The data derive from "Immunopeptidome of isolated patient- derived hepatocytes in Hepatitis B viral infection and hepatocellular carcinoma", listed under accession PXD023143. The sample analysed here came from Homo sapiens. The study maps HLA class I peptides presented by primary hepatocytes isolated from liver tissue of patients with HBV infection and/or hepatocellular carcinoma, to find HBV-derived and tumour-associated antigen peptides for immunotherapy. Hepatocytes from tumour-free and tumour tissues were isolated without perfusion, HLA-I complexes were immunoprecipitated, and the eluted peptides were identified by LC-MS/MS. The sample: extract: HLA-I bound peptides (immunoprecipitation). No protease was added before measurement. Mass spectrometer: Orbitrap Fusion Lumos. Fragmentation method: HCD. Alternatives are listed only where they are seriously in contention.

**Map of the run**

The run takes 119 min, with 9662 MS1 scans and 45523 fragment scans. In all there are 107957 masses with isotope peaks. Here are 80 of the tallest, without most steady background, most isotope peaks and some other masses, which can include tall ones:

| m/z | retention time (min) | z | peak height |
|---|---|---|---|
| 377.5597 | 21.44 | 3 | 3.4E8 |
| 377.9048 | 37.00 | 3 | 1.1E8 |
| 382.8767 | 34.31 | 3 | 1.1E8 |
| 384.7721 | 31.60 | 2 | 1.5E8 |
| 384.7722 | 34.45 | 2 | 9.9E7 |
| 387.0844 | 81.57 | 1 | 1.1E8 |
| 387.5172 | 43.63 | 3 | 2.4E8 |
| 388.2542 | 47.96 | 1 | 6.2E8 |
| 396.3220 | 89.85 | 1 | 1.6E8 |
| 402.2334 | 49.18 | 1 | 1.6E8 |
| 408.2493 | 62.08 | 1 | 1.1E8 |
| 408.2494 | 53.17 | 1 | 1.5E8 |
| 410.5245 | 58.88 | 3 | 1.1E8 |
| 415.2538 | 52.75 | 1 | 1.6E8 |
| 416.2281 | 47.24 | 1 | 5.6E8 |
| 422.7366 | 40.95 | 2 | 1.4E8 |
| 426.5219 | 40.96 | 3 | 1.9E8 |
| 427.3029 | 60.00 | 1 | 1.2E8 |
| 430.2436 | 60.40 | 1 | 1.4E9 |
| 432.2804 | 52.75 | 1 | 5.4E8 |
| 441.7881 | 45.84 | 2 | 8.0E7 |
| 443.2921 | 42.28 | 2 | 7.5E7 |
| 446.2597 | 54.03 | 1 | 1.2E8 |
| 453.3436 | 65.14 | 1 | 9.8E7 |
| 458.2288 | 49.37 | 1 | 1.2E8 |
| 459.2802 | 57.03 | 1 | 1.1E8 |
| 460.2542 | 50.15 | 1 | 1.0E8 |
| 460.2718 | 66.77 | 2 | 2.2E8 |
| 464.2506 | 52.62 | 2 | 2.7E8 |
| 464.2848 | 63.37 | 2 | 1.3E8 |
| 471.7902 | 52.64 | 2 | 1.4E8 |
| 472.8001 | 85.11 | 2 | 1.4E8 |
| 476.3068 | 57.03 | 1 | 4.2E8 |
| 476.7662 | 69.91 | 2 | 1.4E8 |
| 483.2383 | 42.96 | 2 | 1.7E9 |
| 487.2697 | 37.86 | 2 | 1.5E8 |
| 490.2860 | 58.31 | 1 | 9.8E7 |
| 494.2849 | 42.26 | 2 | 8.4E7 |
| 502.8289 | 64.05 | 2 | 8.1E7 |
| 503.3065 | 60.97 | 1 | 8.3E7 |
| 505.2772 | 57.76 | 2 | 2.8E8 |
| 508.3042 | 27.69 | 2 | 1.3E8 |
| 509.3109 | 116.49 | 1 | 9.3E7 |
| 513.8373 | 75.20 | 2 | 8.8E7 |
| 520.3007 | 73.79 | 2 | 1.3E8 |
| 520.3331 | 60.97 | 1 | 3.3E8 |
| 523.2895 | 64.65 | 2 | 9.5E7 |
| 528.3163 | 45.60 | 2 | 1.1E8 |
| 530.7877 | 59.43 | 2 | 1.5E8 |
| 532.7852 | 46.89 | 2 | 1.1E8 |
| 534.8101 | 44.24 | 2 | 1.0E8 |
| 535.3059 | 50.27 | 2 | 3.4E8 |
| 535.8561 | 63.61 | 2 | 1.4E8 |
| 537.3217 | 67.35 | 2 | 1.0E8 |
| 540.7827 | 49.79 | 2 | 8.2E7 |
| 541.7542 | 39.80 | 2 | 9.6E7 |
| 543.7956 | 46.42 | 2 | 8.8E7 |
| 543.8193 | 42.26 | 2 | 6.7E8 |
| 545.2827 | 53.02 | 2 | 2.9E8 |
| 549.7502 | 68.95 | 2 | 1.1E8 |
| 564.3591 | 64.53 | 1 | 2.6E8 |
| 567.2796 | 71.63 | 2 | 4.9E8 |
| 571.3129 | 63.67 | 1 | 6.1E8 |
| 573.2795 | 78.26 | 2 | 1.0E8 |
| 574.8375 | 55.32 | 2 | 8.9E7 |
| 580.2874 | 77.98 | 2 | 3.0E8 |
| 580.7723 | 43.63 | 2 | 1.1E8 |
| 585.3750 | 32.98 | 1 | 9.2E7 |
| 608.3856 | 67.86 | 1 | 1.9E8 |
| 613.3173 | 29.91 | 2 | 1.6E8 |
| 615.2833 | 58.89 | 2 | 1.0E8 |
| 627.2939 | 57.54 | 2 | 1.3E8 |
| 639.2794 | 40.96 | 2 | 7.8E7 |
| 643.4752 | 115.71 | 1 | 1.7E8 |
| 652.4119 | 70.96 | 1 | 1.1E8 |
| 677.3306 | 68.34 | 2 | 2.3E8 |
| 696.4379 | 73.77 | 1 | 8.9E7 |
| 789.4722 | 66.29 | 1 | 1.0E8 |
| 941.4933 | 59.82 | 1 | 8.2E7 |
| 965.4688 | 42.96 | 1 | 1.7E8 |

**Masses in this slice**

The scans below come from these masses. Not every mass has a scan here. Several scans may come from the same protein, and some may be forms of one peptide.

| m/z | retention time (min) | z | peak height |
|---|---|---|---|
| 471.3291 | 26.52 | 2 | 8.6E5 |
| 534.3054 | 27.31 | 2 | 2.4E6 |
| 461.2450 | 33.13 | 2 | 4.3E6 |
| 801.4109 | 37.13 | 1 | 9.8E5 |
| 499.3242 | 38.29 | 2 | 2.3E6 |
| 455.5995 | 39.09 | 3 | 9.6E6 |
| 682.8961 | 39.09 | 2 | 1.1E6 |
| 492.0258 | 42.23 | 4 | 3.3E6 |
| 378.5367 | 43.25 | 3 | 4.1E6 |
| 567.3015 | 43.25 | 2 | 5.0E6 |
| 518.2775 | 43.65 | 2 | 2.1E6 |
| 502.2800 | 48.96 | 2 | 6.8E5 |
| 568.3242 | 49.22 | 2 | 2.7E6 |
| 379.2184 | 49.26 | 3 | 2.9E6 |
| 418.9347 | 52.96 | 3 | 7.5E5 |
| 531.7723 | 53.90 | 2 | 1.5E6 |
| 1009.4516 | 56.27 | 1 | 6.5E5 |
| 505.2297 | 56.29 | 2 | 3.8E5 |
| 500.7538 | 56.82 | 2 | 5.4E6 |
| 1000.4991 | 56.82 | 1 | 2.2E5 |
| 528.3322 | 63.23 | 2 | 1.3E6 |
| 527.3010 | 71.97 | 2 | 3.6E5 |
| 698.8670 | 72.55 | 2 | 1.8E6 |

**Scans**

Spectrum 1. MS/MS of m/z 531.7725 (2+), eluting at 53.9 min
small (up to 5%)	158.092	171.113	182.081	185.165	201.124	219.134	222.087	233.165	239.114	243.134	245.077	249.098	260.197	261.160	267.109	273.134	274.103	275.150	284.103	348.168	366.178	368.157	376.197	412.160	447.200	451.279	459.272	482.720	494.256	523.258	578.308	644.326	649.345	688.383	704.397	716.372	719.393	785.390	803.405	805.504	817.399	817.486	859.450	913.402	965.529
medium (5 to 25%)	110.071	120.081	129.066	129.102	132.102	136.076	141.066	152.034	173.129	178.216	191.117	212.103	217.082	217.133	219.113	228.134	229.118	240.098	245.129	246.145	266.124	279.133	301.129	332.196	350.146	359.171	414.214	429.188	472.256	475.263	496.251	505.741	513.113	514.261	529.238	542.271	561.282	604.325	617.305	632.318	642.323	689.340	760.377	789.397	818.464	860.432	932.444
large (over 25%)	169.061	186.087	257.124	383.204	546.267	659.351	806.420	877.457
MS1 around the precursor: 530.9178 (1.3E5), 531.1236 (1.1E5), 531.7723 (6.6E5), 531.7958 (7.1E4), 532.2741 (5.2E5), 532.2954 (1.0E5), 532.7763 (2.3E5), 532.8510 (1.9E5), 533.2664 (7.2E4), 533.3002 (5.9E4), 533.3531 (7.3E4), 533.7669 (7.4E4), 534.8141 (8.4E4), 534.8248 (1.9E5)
Ion assignments: 246.15 y2 +QV | 383.20 y3 +H | 546.27 y4 +Y | 659.35 y5 +L | 806.42 y6 +F | 877.46 y7 +A | 186.09 b2 +GQ | 257.12 b3 +A | 817.40 b7 | 228.13 y2-H2O | 229.12 y2-NH3 | 366.18 y3-NH3 | 529.24 y4-NH3 | 642.32 y5-NH3 | 789.40 y6-NH3 | 860.43 y7-NH3 | 169.06 b2-NH3 | 239.11 b3-H2O | 240.10 b3-NH3 | 158.09 a2 | 523.26 p-NH3^2 | 191.12 internal-AF-CO | 219.11 internal-AF | 233.17 internal-FL-CO | 261.16 internal-FL | 266.12 internal-HQ | 273.13 internal-YH-CO | 301.13 internal-YH | 332.20 internal-AFL | 414.21 internal-LYH | 429.19 internal-YHQ | 542.27 internal-LYHQ | 561.28 internal-FLYH | 110.07 Imm-H | 120.08 Imm-F | 136.08 Imm-Y
Likeliest peptide: GQAFLYHQV
Certainty: high, 99%

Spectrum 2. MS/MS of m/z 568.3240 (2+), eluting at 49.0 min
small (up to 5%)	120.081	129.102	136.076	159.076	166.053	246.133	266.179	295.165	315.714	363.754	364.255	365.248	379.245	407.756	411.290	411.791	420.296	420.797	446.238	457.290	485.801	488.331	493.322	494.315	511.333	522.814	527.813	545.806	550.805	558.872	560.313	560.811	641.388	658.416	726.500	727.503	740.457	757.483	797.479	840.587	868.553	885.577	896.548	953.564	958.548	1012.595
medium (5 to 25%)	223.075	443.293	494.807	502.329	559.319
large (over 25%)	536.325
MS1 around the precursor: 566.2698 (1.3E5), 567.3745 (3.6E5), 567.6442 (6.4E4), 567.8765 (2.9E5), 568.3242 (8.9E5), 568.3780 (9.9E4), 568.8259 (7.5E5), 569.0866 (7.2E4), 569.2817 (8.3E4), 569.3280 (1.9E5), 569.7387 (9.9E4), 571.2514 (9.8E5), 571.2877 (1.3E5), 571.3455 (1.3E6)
Ion assignments: 166.05 y1 +M[+15.9949] | 223.08 y2 +G | 658.42 b5 | 757.48 b6 +V | 379.25 b6^2 | 407.76 b7^2 +G | 457.29 b8^2 +V | 485.80 b9^2 +G | 159.08 y2-CH4SO | 641.39 b5-NH3 | 740.46 b6-NH3 | 797.48 b7-NH3 | 896.55 b8-NH3 | 953.56 b9-NH3 | 536.33 p-CH4SO^2 | 559.32 p-H2O^2 | 120.08 Imm-F
Likeliest peptide: RRVFVVGVGM[+15.9949]
Certainty: high, 99%

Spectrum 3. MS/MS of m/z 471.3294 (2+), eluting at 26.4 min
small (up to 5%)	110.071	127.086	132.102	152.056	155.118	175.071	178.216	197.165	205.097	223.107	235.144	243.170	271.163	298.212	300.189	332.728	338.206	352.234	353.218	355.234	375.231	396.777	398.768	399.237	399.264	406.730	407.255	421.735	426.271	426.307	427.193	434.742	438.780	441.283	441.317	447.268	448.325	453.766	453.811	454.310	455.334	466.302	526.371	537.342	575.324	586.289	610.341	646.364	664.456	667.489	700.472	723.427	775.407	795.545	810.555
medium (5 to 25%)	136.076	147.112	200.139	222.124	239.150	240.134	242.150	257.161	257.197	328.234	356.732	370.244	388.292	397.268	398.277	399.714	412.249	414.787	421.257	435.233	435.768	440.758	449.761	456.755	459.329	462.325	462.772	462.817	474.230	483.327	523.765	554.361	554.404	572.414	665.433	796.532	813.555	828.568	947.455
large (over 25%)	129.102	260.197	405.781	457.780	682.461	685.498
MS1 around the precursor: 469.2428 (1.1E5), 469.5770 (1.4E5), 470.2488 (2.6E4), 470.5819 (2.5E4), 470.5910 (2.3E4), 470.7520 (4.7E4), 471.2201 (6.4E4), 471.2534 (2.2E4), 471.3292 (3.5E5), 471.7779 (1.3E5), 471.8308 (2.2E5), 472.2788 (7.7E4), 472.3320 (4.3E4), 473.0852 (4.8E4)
Ion assignments: 132.10 y1 +I | 260.20 y2 +K | 388.29 y3 +K | 459.33 y4 +A | 572.41 y5 +I | 685.50 y6 +L | 813.56 y7 +Q | 257.16 b2 +KQ | 370.24 b3 +L | 483.33 b4 +I | 554.36 b5 +A | 682.46 b6 +K | 810.56 b7 +K | 405.78 b7^2 | 243.17 y2-NH3 | 441.32 y4-H2O | 796.53 y7-NH3 | 398.77 y7-NH3^2 | 239.15 b2-H2O | 240.13 b2-NH3 | 352.23 b3-H2O | 353.22 b3-NH3 | 466.30 b4-NH3 | 537.34 b5-NH3 | 664.46 b6-H2O | 665.43 b6-NH3 | 332.73 b6-H2O^2 | 396.78 b7-H2O^2 | 397.27 b7-NH3^2 | 455.33 a4 | 526.37 a5 | 462.33 p-H2O^2 | 462.82 p-NH3^2 | 298.21 internal-LIA | 328.23 internal-AKK | 355.23 internal-QLI | 426.27 internal-QLIA | 426.31 internal-LIAK
Likeliest peptide: KQLIAKKI
Certainty: high, 99%

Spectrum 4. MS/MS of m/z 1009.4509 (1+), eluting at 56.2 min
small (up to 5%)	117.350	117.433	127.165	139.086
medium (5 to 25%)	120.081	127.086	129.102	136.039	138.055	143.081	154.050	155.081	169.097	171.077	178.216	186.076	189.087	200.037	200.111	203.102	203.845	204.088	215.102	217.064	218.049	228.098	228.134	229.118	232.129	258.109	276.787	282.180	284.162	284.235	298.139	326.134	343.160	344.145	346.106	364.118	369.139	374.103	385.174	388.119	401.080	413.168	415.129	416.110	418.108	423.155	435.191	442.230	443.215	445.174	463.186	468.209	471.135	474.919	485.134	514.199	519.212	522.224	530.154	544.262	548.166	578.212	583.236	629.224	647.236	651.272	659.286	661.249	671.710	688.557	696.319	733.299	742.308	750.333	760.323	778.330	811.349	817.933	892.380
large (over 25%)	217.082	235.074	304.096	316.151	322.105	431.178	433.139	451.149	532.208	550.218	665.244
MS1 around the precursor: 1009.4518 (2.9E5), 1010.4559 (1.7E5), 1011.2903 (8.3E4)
Ion assignments: 232.13 y2 +NV | 235.07 b2 +SM[+15.9949] | 322.11 b3 +S | 451.15 b4 +E | 550.22 b5 +V | 665.24 b6 +D | 778.33 b7 +L | 892.38 b8 +N | 442.23 y4-H2O | 443.22 y4-NH3 | 171.08 b2-CH4SO | 258.11 b3-CH4SO | 433.14 b4-H2O | 532.21 b5-H2O | 647.24 b6-H2O | 760.32 b7-H2O | 423.16 a4 | 522.22 a5 | 750.33 a7 | 298.14 internal-SEV-H2O | 316.15 internal-SEV | 326.13 internal-EVD-H2O | 343.16 internal-DLN | 344.15 internal-EVD | 346.11 internal-M[+15.9949]SE-H2O | 364.12 internal-M[+15.9949]SE | 431.18 internal-SEVD | 463.19 internal-M[+15.9949]SEV
Likeliest peptide: SM[+15.9949]SEVDLNV
Certainty: high, 99%

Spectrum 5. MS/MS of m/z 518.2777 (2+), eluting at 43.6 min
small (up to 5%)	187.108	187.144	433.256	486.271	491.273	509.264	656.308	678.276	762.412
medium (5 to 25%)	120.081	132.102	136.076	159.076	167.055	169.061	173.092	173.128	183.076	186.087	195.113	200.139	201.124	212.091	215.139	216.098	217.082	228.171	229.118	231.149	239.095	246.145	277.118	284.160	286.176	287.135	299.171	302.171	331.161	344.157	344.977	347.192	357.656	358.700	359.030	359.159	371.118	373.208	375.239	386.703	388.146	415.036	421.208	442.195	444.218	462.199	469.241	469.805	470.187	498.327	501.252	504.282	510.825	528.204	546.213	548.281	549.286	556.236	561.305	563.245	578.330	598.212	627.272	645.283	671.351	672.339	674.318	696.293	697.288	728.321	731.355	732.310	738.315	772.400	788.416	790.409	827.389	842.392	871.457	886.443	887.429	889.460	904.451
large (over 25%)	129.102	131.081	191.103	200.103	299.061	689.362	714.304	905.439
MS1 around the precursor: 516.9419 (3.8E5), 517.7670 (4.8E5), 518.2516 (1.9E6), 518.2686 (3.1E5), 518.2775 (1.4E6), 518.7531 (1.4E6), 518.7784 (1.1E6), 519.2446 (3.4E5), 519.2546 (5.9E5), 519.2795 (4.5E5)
Ion assignments: 132.10 y1 +I | 246.15 y2 +N | 347.19 y3 +T | 228.17 b2 +KV | 375.24 b3 +F | 504.28 b4 +E | 561.31 b5 +G | 689.36 b6 +Q | 790.41 b7 +T | 904.45 b8 +N | 229.12 y2-NH3 | 486.27 b4-H2O | 671.35 b6-H2O | 672.34 b6-NH3 | 772.40 b7-H2O | 386.70 b7-H2O^2 | 886.44 b8-H2O | 887.43 b8-NH3 | 444.22 b8-NH3^2 | 762.41 a7 | 287.14 internal-GQT | 344.16 internal-QTN | 462.20 internal-FEGQ | 120.08 Imm-F
Likeliest peptide: KVFEGQTNI
Certainty: high, 99%

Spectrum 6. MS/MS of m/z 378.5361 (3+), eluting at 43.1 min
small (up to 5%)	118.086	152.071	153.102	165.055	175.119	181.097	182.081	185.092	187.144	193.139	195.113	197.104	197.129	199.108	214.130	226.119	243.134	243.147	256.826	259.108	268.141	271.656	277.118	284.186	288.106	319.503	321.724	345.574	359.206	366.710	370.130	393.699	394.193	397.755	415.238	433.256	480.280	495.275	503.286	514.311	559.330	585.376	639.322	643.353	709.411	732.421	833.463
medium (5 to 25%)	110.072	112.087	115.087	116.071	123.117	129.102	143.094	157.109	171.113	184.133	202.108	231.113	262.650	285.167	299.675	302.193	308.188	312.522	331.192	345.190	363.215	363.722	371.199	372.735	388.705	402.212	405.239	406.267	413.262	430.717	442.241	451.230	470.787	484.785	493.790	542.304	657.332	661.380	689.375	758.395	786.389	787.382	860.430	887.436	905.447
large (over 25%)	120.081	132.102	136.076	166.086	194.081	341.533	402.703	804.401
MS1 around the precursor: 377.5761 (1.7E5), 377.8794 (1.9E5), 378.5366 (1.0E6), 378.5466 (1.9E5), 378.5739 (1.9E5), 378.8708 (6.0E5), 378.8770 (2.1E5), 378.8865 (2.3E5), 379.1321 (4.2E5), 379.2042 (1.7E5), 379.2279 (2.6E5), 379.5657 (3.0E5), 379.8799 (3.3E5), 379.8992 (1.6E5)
Ion assignments: 132.10 y1 +I | 285.17 b2 +RQ | 413.26 b3 +K | 542.30 b4 +E | 271.66 b4^2 | 689.38 b5 +F | 345.19 b5^2 | 804.40 b6 +D | 402.70 b6^2 | 451.23 b7^2 +P | 268.14 b2-NH3 | 262.65 b4-H2O^2 | 786.39 b6-H2O | 393.70 b6-H2O^2 | 394.19 b6-NH3^2 | 514.31 a4 | 661.38 a5 | 112.09 Imm-R-NH3 | 120.08 Imm-F
Likeliest peptide: RQKEFDPTI
Certainty: high, 99%

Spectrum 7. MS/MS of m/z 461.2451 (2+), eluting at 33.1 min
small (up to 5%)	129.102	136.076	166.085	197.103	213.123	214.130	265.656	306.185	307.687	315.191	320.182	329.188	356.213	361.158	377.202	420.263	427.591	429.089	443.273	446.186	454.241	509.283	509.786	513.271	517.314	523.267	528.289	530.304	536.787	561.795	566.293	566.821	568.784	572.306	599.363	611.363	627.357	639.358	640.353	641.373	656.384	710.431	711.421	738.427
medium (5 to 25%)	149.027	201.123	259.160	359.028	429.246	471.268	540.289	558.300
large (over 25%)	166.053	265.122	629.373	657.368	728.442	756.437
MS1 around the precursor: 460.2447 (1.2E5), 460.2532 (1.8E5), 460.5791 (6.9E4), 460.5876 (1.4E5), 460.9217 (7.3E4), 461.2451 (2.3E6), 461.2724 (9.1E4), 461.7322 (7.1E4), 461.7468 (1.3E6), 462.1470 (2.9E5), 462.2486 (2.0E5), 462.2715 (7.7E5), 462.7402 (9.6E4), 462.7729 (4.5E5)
Ion assignments: 166.05 y1 +M[+15.9949] | 265.12 y2 +V | 214.13 b2 +GR | 471.27 b5 +TGV | 558.30 b6 +S | 657.37 b7 +V | 329.19 b7^2 | 756.44 b8 +V | 201.12 y2-CH4SO | 197.10 b2-NH3 | 454.24 b5-NH3 | 540.29 b6-H2O | 639.36 b7-H2O | 320.18 b7-H2O^2 | 738.43 b8-H2O | 443.27 a5 | 530.30 a6 | 629.37 a7 | 728.44 a8 | 429.25 p-CH4SO^2
Likeliest peptide: GRTGVSVVM[+15.9949]
Certainty: high, 99%

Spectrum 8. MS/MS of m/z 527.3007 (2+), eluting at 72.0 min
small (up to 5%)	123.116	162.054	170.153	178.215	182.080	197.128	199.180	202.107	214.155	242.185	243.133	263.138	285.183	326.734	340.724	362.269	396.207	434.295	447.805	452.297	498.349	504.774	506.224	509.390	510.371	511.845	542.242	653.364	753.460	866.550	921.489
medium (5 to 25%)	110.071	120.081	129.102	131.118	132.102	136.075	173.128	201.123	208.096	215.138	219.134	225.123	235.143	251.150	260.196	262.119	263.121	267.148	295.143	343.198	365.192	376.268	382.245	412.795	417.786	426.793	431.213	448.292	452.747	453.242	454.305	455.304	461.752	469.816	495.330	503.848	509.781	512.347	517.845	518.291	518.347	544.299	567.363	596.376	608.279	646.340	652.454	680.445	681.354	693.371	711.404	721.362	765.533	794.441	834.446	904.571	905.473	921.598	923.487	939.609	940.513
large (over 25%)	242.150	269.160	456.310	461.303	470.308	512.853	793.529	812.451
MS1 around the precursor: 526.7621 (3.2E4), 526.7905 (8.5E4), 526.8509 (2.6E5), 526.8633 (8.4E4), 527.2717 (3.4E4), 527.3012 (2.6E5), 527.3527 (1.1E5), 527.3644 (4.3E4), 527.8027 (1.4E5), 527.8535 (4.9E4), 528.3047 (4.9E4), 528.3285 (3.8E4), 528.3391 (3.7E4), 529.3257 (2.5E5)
Ion assignments: 132.10 y1 +L | 269.16 y2 +H | 382.25 y3 +L | 495.33 y4 +L | 596.38 y5 +T | 711.40 y6 +D | 812.45 y7 +T | 940.51 y8 +Q | 242.15 b2 +LQ | 343.20 b3 +T | 461.75 b8^2 | 251.15 y2-H2O | 794.44 y7-H2O | 923.49 y8-NH3 | 225.12 b2-NH3 | 542.24 b5-NH3 | 905.47 b8-NH3 | 452.75 b8-H2O^2 | 453.24 b8-NH3^2 | 214.16 a2 | 518.29 p-H2O^2 | 431.21 internal-TDTL | 110.07 Imm-H
Likeliest peptide: LQTDTLLHL
Certainty: high, 99%

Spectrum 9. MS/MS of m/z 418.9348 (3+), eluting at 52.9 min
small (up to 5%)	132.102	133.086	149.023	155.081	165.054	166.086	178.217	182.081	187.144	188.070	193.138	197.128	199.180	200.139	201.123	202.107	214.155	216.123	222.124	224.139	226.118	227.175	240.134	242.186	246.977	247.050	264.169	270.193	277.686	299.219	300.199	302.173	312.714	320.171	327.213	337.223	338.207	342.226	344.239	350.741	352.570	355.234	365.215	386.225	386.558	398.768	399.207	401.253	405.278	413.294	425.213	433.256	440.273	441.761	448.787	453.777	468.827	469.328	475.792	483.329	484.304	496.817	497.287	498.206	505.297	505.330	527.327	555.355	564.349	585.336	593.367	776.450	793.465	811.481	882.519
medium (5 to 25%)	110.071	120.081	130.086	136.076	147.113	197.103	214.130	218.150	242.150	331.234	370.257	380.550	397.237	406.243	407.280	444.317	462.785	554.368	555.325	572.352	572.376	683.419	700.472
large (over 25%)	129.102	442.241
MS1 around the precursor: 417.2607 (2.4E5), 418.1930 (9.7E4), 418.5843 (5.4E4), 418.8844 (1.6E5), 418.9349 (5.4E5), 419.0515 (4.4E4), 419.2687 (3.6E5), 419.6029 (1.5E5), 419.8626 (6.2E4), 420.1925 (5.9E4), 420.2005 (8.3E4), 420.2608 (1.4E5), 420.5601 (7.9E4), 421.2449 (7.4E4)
Ion assignments: 147.11 y1 +K | 218.15 y2 +A | 331.23 y3 +I | 444.32 y4 +L | 572.38 y5 +Q | 700.47 y6 +K | 350.74 y6^2 | 407.28 y7^2 +I | 214.13 b2 +GR | 327.21 b3 +I | 442.24 b4 +D | 555.33 b5 +I | 683.42 b6 +K | 811.48 b7 +Q | 406.24 b7^2 | 462.79 b8^2 +L | 129.10 y1-H2O | 130.09 y1-NH3 | 200.14 y2-H2O | 201.12 y2-NH3 | 555.36 y5-NH3 | 342.23 y6-NH3^2 | 398.77 y7-NH3^2 | 197.10 b2-NH3 | 425.21 b4-NH3 | 793.47 b7-H2O | 397.24 b7-H2O^2 | 453.78 b8-H2O^2 | 299.22 a3 | 527.33 a5 | 199.18 internal-LI-CO | 214.16 internal-QL-CO | 227.18 internal-LI | 242.15 internal-QL | 242.19 internal-IK | 270.19 internal-RI | 355.23 internal-QLI | 483.33 internal-IKQL
Likeliest peptide: GRIDIKQLIAK
Certainty: high, 99%

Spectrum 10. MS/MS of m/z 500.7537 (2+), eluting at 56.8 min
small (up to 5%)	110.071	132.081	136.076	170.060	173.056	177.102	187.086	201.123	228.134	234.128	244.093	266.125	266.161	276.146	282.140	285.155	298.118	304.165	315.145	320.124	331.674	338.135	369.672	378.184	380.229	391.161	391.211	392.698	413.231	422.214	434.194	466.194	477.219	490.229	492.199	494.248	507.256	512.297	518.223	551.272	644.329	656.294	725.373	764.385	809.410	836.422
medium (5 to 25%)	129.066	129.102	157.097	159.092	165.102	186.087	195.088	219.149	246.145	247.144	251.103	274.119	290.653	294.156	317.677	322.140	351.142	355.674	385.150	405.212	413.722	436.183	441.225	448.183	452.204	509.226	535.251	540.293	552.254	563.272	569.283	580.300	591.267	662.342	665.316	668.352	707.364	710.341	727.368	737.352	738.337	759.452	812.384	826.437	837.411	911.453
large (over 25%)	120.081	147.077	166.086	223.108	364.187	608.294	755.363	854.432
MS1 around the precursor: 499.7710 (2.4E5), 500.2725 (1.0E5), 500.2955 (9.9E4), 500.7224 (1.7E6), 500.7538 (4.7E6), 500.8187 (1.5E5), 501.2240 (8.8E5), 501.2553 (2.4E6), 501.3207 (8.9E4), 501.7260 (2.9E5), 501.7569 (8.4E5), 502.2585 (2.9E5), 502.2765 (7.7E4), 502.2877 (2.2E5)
Ion assignments: 147.08 y2 +GA | 246.15 y3 +V | 315.15 b2 +WQ | 452.20 b3 +H | 509.23 b4 +G | 608.29 b5 +V | 755.36 b6 +F | 378.18 b6^2 | 854.43 b7 +V | 911.45 b8 +G | 129.07 y2-H2O | 228.13 y3-H2O | 298.12 b2-NH3 | 434.19 b3-H2O | 492.20 b4-NH3 | 591.27 b5-NH3 | 737.35 b6-H2O | 738.34 b6-NH3 | 369.67 b6-NH3^2 | 836.42 b7-H2O | 837.41 b7-NH3 | 580.30 a5 | 727.37 a6 | 826.44 a7 | 129.10 internal-GV-CO | 157.10 internal-GV | 195.09 internal-HG | 219.15 internal-VF-CO | 247.14 internal-VF | 266.13 internal-QH | 294.16 internal-HGV | 304.17 internal-GVF | 422.21 internal-QHGV | 441.23 internal-HGVF | 110.07 Imm-H | 120.08 Imm-F | 159.09 Imm-W
Likeliest peptide: WQHGVFVGA
Certainty: high, 99%
Looks chimeric with: SYANVQDGF, 2+, precursor 500.72. Ions: 166.09 y1 | 223.11 y2 | 251.10 b2 | 322.14 b3 | 338.14 y3 | 436.18 b4 | 466.19 y4 | 535.25 b5

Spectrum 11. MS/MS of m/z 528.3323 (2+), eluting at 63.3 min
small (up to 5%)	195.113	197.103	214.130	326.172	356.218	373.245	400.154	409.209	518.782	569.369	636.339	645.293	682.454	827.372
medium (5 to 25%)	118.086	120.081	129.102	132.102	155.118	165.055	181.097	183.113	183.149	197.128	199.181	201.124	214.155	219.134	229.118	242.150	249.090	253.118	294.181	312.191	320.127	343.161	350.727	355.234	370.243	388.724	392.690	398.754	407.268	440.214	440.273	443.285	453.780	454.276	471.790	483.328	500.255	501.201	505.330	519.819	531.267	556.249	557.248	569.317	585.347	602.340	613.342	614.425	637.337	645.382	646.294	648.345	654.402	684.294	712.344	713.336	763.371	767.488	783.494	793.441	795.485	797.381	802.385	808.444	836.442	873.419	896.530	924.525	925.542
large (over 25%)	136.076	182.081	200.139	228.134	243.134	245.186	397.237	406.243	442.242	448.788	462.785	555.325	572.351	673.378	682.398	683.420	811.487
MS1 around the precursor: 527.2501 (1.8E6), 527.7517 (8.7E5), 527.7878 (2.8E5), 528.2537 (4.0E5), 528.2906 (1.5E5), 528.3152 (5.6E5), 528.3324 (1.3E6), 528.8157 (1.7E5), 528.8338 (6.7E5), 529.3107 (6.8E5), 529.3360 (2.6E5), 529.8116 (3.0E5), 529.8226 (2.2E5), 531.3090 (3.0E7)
Against scan 9, the neutral mass is about 199.13 Da lighter. Recurring here: scan 9's b2, b4, b5, b6, b7^2 and b8^2. Shifted by that mass: scan 9's y3 to 132.10 (y1 here), y4 to 245.19 (y2 here), y5 to 373.25 (y3 here).
Ion assignments: 132.10 y1 +I | 245.19 y2 +L | 373.25 y3 +Q | 614.43 y5 +IK | 214.13 b2 +GR | 442.24 b4 +ID | 555.33 b5 +I | 683.42 b6 +K | 406.24 b7^2 +Q | 462.79 b8^2 +L | 355.23 y3-H2O | 356.22 y3-NH3 | 483.33 y4-H2O | 197.10 b2-NH3 | 397.24 b7-H2O^2 | 453.78 b8-H2O^2 | 454.28 b8-NH3^2 | 519.82 p-NH3^2 | 370.24 internal-IKQ
Likeliest peptide: GRIDIKQLI
Certainty: high, 99%
Looks chimeric with: RQTNIPTLI, 2+, precursor 528.31. Ions: 443.29 y4 | 500.26 b4 | 613.34 b5 | 924.53 b8

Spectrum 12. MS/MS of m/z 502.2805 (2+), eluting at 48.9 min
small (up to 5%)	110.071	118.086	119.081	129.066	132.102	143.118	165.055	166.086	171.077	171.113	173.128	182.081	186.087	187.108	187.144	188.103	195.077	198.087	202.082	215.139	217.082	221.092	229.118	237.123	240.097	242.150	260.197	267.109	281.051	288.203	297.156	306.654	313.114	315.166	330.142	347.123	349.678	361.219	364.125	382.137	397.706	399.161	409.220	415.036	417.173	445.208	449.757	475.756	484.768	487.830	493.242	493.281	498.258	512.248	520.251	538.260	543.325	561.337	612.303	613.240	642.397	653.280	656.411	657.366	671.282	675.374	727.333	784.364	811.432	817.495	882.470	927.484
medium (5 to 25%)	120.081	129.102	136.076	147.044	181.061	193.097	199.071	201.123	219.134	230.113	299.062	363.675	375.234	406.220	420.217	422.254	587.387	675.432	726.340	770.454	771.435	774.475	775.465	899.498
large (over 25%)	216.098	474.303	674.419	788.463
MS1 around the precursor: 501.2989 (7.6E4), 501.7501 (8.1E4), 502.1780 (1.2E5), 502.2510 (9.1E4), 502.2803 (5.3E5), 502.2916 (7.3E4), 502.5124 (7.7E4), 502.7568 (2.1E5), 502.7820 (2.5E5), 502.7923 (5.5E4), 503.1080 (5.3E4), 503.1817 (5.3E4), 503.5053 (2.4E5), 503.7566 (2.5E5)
Ion assignments: 132.10 y1 +I | 288.20 y2 +R | 375.23 y3 +S | 474.30 y4 +V | 587.39 y5 +I | 674.42 y6 +S | 788.46 y7 +N | 216.10 b2 +SQ | 330.14 b3 +N | 417.17 b4 +S | 656.41 y6-H2O | 770.45 y7-H2O | 771.44 y7-NH3 | 899.50 y8-NH3 | 449.76 y8-H2O^2 | 198.09 b2-H2O | 199.07 b2-NH3 | 313.11 b3-NH3 | 399.16 b4-H2O | 512.25 b5-H2O | 612.30 b6-NH3 | 188.10 a2 | 173.13 internal-SI-CO | 187.11 internal-VS | 201.12 internal-SI | 202.08 internal-NS | 297.16 internal-NSI-H2O | 315.17 internal-NSI
Likeliest peptide: SQNSIVSRI
Certainty: high, 99%

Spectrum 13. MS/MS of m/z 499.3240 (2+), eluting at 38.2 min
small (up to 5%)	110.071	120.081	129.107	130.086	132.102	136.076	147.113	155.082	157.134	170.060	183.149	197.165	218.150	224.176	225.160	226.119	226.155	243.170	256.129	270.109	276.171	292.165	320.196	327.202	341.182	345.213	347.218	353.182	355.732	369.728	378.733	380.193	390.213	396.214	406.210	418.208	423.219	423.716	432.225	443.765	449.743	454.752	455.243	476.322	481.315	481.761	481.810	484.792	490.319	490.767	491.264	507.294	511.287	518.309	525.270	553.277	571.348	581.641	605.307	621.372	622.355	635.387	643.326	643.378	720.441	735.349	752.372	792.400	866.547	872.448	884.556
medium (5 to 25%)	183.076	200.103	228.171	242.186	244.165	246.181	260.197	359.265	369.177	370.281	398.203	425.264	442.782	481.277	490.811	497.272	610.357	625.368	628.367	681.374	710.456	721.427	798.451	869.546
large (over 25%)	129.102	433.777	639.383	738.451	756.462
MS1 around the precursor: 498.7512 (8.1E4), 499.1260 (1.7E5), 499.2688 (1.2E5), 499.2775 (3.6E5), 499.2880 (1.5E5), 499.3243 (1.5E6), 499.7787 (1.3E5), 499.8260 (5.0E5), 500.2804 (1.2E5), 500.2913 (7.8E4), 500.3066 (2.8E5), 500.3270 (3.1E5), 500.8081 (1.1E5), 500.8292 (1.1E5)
Ion assignments: 132.10 y1 +L | 260.20 y2 +K | 359.27 y3 +V | 571.35 y5 +PD | 628.37 y6 +G | 756.46 y7 +K | 378.73 y7^2 | 869.55 y8 +L | 242.19 b2 +KL | 370.28 b3 +K | 639.38 b6 +GPD | 320.20 b6^2 | 738.45 b7 +V | 369.73 b7^2 | 866.55 b8 +K | 433.78 b8^2 | 243.17 y2-NH3 | 610.36 y6-H2O | 224.18 b2-H2O | 225.16 b2-NH3 | 621.37 b6-H2O | 622.36 b6-NH3 | 720.44 b7-H2O | 721.43 b7-NH3 | 425.26 b8-NH3^2 | 710.46 a7 | 490.32 p-H2O^2 | 490.81 p-NH3^2 | 155.08 internal-GP | 228.17 internal-VK | 270.11 internal-GPD | 369.18 internal-GPDV | 398.20 internal-KGPD
Likeliest peptide: KLKGPDVKL
Certainty: high, 99%
Looks chimeric with: AQYKNFKV, 2+, precursor 499.28. Ions: 200.10 b2 | 246.18 y2 | 491.26 b4 | 507.29 y4 | 605.31 b5 | 635.39 y5 | 752.37 b6 | 798.45 y6

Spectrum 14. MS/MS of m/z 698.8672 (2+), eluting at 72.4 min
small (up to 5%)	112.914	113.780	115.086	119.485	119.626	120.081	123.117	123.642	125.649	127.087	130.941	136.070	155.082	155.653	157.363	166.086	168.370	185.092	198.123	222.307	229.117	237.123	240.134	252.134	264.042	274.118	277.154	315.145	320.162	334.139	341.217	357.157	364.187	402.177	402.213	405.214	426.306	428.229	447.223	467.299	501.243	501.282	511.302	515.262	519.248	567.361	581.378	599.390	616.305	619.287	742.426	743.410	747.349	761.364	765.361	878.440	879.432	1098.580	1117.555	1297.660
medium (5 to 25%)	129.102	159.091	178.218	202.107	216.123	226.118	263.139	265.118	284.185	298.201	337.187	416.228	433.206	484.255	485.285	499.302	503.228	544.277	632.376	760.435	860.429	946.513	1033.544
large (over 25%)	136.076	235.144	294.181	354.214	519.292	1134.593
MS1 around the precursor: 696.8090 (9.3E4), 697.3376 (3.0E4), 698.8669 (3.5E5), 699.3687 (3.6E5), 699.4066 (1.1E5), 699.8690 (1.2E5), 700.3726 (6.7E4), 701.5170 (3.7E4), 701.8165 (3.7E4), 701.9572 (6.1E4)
Ion assignments: 166.09 y1 +F | 294.18 y2 +K | 519.29 y4 +PQ | 632.38 y5 +I | 760.44 y6 +Q | 946.51 y7 +W | 1033.54 y8 +S | 1134.59 y9 +T | 1297.66 y10 +Y | 263.14 b2 +VY | 364.19 b3 +T | 765.36 b6 +SWQ | 878.44 b7 +I | 277.15 y2-NH3 | 405.21 y3-NH3 | 501.28 y4-H2O | 743.41 y6-NH3 | 433.21 b4-H2O | 619.29 b5-H2O | 747.35 b6-H2O | 860.43 b7-H2O | 235.14 a2 | 198.12 internal-PQ-CO | 226.12 internal-PQ | 237.12 internal-YT-CO | 265.12 internal-YT | 274.12 internal-SW | 315.15 internal-WQ | 354.21 internal-PQK | 402.18 internal-SWQ | 428.23 internal-WQI | 467.30 internal-IPQK | 503.23 internal-TSWQ | 515.26 internal-SWQI | 120.08 Imm-F | 136.08 Imm-Y | 159.09 Imm-W
Likeliest peptide: VYTSWQIPQKF
Certainty: high, 99%

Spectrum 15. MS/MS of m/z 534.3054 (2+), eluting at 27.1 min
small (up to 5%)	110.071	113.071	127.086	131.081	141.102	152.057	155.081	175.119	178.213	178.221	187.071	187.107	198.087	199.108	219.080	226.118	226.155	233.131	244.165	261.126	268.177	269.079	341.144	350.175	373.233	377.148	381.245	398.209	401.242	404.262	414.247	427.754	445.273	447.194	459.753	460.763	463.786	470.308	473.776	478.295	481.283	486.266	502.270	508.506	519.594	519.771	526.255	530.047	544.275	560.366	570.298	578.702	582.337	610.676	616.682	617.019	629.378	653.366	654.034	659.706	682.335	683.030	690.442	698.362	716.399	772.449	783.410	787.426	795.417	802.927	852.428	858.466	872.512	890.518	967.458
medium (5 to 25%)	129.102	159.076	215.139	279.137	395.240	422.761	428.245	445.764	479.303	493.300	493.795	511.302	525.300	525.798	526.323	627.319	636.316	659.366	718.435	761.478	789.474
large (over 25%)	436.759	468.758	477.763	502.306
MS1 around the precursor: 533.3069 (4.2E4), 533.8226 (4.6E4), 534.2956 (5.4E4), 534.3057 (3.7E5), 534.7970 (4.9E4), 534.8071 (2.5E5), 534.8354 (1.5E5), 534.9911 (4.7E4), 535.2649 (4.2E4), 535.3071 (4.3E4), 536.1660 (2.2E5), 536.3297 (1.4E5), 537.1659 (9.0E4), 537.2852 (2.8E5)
Ion assignments: 279.14 y2 +M[+15.9949]L | 350.18 y3 +A | 783.41 y7 | 560.37 b4 | 718.44 b6 +SA | 789.47 b7 +A | 395.24 b7^2 | 468.76 b8^2 +M[+15.9949] | 215.14 y2-CH4SO | 261.13 y2-H2O | 268.18 b2-NH3 | 772.45 b7-NH3 | 872.51 b8-CH4SO | 459.75 b8-H2O^2 | 690.44 a6 | 761.48 a7 | 502.31 p-CH4SO^2 | 525.30 p-H2O^2 | 377.15 internal-SAAM[+15.9949] | 525.80 p-H2O^2+i
Likeliest peptide: KRFKSAAM[+15.9949]L
Certainty: high, 99%

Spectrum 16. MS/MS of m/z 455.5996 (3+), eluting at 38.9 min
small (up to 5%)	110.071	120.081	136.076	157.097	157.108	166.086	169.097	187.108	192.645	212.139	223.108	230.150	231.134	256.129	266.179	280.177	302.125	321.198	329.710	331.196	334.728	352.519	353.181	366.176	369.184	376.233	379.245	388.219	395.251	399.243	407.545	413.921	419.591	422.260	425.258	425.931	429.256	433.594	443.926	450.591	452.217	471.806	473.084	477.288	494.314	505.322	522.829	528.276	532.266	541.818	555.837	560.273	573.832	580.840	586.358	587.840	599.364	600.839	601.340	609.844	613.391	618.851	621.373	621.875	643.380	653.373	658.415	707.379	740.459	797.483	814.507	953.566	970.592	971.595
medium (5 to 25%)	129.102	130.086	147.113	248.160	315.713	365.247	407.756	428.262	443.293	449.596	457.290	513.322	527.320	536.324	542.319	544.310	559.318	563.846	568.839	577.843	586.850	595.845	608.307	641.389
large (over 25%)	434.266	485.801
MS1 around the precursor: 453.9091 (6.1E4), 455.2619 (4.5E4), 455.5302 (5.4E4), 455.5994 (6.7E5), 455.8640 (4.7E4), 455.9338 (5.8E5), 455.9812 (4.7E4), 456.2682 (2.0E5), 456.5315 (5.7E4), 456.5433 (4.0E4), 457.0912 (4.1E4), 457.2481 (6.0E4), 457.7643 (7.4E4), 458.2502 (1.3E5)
Relative to scan 2, the neutral mass is about 229.14 Da heavier. Shared peaks include that scan's b5, b6^2, b7^2, b8^2 and b9^2. Shifted by that mass: that scan's y2 to 452.22 (y4 here).
Ion assignments: 147.11 y1 +K | 248.16 y2 +T | 452.22 y4 +GM[+15.9949] | 608.31 y6 +GV | 707.38 y7 +V | 157.11 b2^2 +RR | 280.18 b4^2 +VF | 658.42 b5 +V | 329.71 b5^2 | 379.25 b6^2 +V | 814.51 b7 +G | 407.76 b7^2 | 457.29 b8^2 +V | 970.59 b9 +G | 485.80 b9^2 | 559.32 b10^2 +M[+15.9949] | 609.84 b11^2 +T | 129.10 y1-H2O | 130.09 y1-NH3 | 230.15 y2-H2O | 231.13 y2-NH3 | 331.20 y3-CH4SO | 388.22 y4-CH4SO | 544.31 y6-CH4SO | 643.38 y7-CH4SO | 595.85 y11-H2O^2 | 395.25 b3-NH3 | 542.32 b4-NH3 | 641.39 b5-NH3 | 321.20 b5-NH3^2 | 740.46 b6-NH3 | 797.48 b7-NH3 | 399.24 b7-NH3^2 | 953.57 b9-NH3 | 477.29 b9-NH3^2 | 600.84 b11-H2O^2 | 434.27 p-CH4SO^3 | 449.60 p-H2O^3 | 120.08 Imm-F | 601.34 b11-H2O^2+i | 971.60 b9+i
Likeliest peptide: RRVFVVGVGM[+15.9949]TK
Certainty: high, 99%

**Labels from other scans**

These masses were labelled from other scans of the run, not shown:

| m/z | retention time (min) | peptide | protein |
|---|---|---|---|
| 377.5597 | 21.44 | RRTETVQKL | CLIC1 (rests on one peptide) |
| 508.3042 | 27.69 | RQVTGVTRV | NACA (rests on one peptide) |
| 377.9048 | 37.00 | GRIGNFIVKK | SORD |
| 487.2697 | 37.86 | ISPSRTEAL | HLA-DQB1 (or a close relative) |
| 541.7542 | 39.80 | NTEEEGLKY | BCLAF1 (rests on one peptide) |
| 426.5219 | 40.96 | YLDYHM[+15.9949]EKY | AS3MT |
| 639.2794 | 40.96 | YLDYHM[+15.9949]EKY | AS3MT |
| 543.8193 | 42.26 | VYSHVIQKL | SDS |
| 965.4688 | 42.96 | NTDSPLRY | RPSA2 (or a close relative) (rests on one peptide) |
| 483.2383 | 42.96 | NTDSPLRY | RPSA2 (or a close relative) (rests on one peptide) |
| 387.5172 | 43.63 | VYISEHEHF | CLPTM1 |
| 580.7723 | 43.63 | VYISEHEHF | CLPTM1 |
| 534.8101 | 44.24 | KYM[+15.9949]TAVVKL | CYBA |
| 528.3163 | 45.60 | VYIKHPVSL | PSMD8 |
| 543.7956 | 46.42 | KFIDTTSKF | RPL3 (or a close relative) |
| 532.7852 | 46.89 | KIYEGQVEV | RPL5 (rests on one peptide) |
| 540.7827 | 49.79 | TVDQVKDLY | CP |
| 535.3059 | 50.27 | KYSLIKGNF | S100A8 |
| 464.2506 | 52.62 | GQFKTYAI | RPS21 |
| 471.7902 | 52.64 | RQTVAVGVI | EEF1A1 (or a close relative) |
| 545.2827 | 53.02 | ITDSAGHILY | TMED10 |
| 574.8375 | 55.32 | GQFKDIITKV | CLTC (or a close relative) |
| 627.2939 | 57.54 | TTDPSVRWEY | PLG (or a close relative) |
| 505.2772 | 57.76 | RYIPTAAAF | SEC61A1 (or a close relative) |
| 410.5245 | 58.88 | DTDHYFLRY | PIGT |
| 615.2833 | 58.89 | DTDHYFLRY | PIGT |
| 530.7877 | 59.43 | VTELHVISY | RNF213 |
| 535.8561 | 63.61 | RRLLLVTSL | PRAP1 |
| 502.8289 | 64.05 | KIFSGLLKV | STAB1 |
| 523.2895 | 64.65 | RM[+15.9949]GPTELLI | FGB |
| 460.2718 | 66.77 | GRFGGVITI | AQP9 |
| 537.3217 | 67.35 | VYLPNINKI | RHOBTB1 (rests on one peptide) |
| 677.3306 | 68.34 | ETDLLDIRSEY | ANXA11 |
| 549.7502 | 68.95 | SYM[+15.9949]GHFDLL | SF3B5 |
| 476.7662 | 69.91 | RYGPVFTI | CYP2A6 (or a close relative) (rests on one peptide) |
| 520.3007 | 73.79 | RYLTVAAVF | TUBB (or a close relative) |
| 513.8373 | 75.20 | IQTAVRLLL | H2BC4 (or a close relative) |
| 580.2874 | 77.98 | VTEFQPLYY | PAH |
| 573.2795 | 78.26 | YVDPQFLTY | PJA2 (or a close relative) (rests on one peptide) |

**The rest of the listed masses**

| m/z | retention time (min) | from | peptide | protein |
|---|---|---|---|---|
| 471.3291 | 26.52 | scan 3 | KQLIAKKI | SOAT1 |
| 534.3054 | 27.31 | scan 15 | KRFKSAAM[+15.9949]L | SOAT1 |
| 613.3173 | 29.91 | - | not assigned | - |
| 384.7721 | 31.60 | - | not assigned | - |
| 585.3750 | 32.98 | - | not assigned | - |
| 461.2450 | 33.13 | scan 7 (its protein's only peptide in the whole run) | GRTGVSVVM[+15.9949] | MGAT4B (rests on one peptide) |
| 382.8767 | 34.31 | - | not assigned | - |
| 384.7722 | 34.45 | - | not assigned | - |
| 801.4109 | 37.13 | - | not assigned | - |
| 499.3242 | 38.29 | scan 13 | KLKGPDVKL | AHNAK |
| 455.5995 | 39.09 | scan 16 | RRVFVVGVGM[+15.9949]TK | SCP2 |
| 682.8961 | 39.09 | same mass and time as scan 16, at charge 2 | RRVFVVGVGM[+15.9949]TK | SCP2 |
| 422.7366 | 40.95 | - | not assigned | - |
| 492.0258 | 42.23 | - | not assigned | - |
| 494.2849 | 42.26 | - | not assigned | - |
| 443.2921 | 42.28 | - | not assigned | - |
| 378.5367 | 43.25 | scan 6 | RQKEFDPTI | CALD1 |
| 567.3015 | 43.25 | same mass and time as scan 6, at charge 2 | RQKEFDPTI | CALD1 |
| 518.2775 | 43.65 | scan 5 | KVFEGQTNI | SH3D19 |
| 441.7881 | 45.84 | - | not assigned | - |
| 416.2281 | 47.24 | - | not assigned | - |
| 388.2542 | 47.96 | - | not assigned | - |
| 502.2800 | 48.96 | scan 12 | SQNSIVSRI | SH3D19 |
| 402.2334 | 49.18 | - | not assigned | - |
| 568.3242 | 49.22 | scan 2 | RRVFVVGVGM[+15.9949] | SCP2 |
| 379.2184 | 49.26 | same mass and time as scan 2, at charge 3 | RRVFVVGVGM[+15.9949] | SCP2 |
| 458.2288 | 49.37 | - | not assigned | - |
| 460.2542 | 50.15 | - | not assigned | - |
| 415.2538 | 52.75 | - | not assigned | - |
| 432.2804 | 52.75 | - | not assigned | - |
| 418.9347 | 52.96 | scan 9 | GRIDIKQLIAK | SOAT1 |
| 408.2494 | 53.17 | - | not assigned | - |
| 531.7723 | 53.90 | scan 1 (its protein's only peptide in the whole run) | GQAFLYHQV | PUS3 (rests on one peptide) |
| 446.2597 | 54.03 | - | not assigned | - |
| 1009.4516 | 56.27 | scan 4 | SM[+15.9949]SEVDLNV | AHNAK |
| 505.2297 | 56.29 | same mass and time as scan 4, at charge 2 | SM[+15.9949]SEVDLNV | AHNAK |
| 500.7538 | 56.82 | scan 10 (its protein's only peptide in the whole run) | WQHGVFVGA | PCK1 (rests on one peptide) |
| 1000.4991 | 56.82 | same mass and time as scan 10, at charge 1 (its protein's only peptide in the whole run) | WQHGVFVGA | PCK1 (rests on one peptide) |
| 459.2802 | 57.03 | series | probably a PEG-type polymer or detergent, in a series with steps of C2H4O | - |
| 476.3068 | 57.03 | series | probably a PEG-type polymer or detergent, in a series with steps of C2H4O | - |
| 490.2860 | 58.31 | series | probably a PEG-type polymer or detergent, in a series with steps of C2H4O | - |
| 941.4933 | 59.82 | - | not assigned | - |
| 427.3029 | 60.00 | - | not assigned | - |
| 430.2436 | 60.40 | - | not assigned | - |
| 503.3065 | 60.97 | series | probably a PEG-type polymer or detergent, in a series with steps of C2H4O | - |
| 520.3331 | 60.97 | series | probably a PEG-type polymer or detergent, in a series with steps of C2H4O | - |
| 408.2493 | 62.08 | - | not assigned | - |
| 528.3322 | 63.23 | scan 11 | GRIDIKQLI | SOAT1 |
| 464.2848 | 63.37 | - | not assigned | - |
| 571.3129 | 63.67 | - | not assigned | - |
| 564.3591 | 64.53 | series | probably a PEG-type polymer or detergent, in a series with steps of C2H4O | - |
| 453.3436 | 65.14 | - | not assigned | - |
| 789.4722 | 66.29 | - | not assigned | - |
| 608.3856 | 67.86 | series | probably a PEG-type polymer or detergent, in a series with steps of C2H4O | - |
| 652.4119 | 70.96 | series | probably a PEG-type polymer or detergent, in a series with steps of C2H4O | - |
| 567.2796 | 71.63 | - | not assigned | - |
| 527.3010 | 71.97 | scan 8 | LQTDTLLHL | DOP1B |
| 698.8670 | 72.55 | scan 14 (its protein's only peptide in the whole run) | VYTSWQIPQKF | CCL18 (rests on one peptide) |
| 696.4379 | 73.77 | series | probably a PEG-type polymer or detergent, in a series with steps of C2H4O | - |
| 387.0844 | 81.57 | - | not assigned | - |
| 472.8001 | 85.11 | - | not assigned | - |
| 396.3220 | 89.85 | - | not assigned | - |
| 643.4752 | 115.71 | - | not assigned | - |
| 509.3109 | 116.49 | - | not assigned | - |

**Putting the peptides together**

- Scans 2 and 16: 2 peptides of Sterol carrier protein 2 (SCP2, P22307). These scans cover residues 12-23 of its 547 residues.
- Scans 3, 9, 11 and 15: 4 peptides of Sterol O-acyltransferase 1 (SOAT1, P35610). These scans cover residues 40-52 and 442-450 of its 550 residues.
- Scans 4 and 13: 2 peptides of Neuroblast differentiation-associated protein AHNAK (AHNAK, Q09666). These scans cover residues 570-578 and 679-687 of its 5890 residues.
- Scans 5 and 12: 2 peptides of SH3 domain-containing protein 19 (SH3D19, Q5HYK7). These scans cover residues 9-26 of its 790 residues.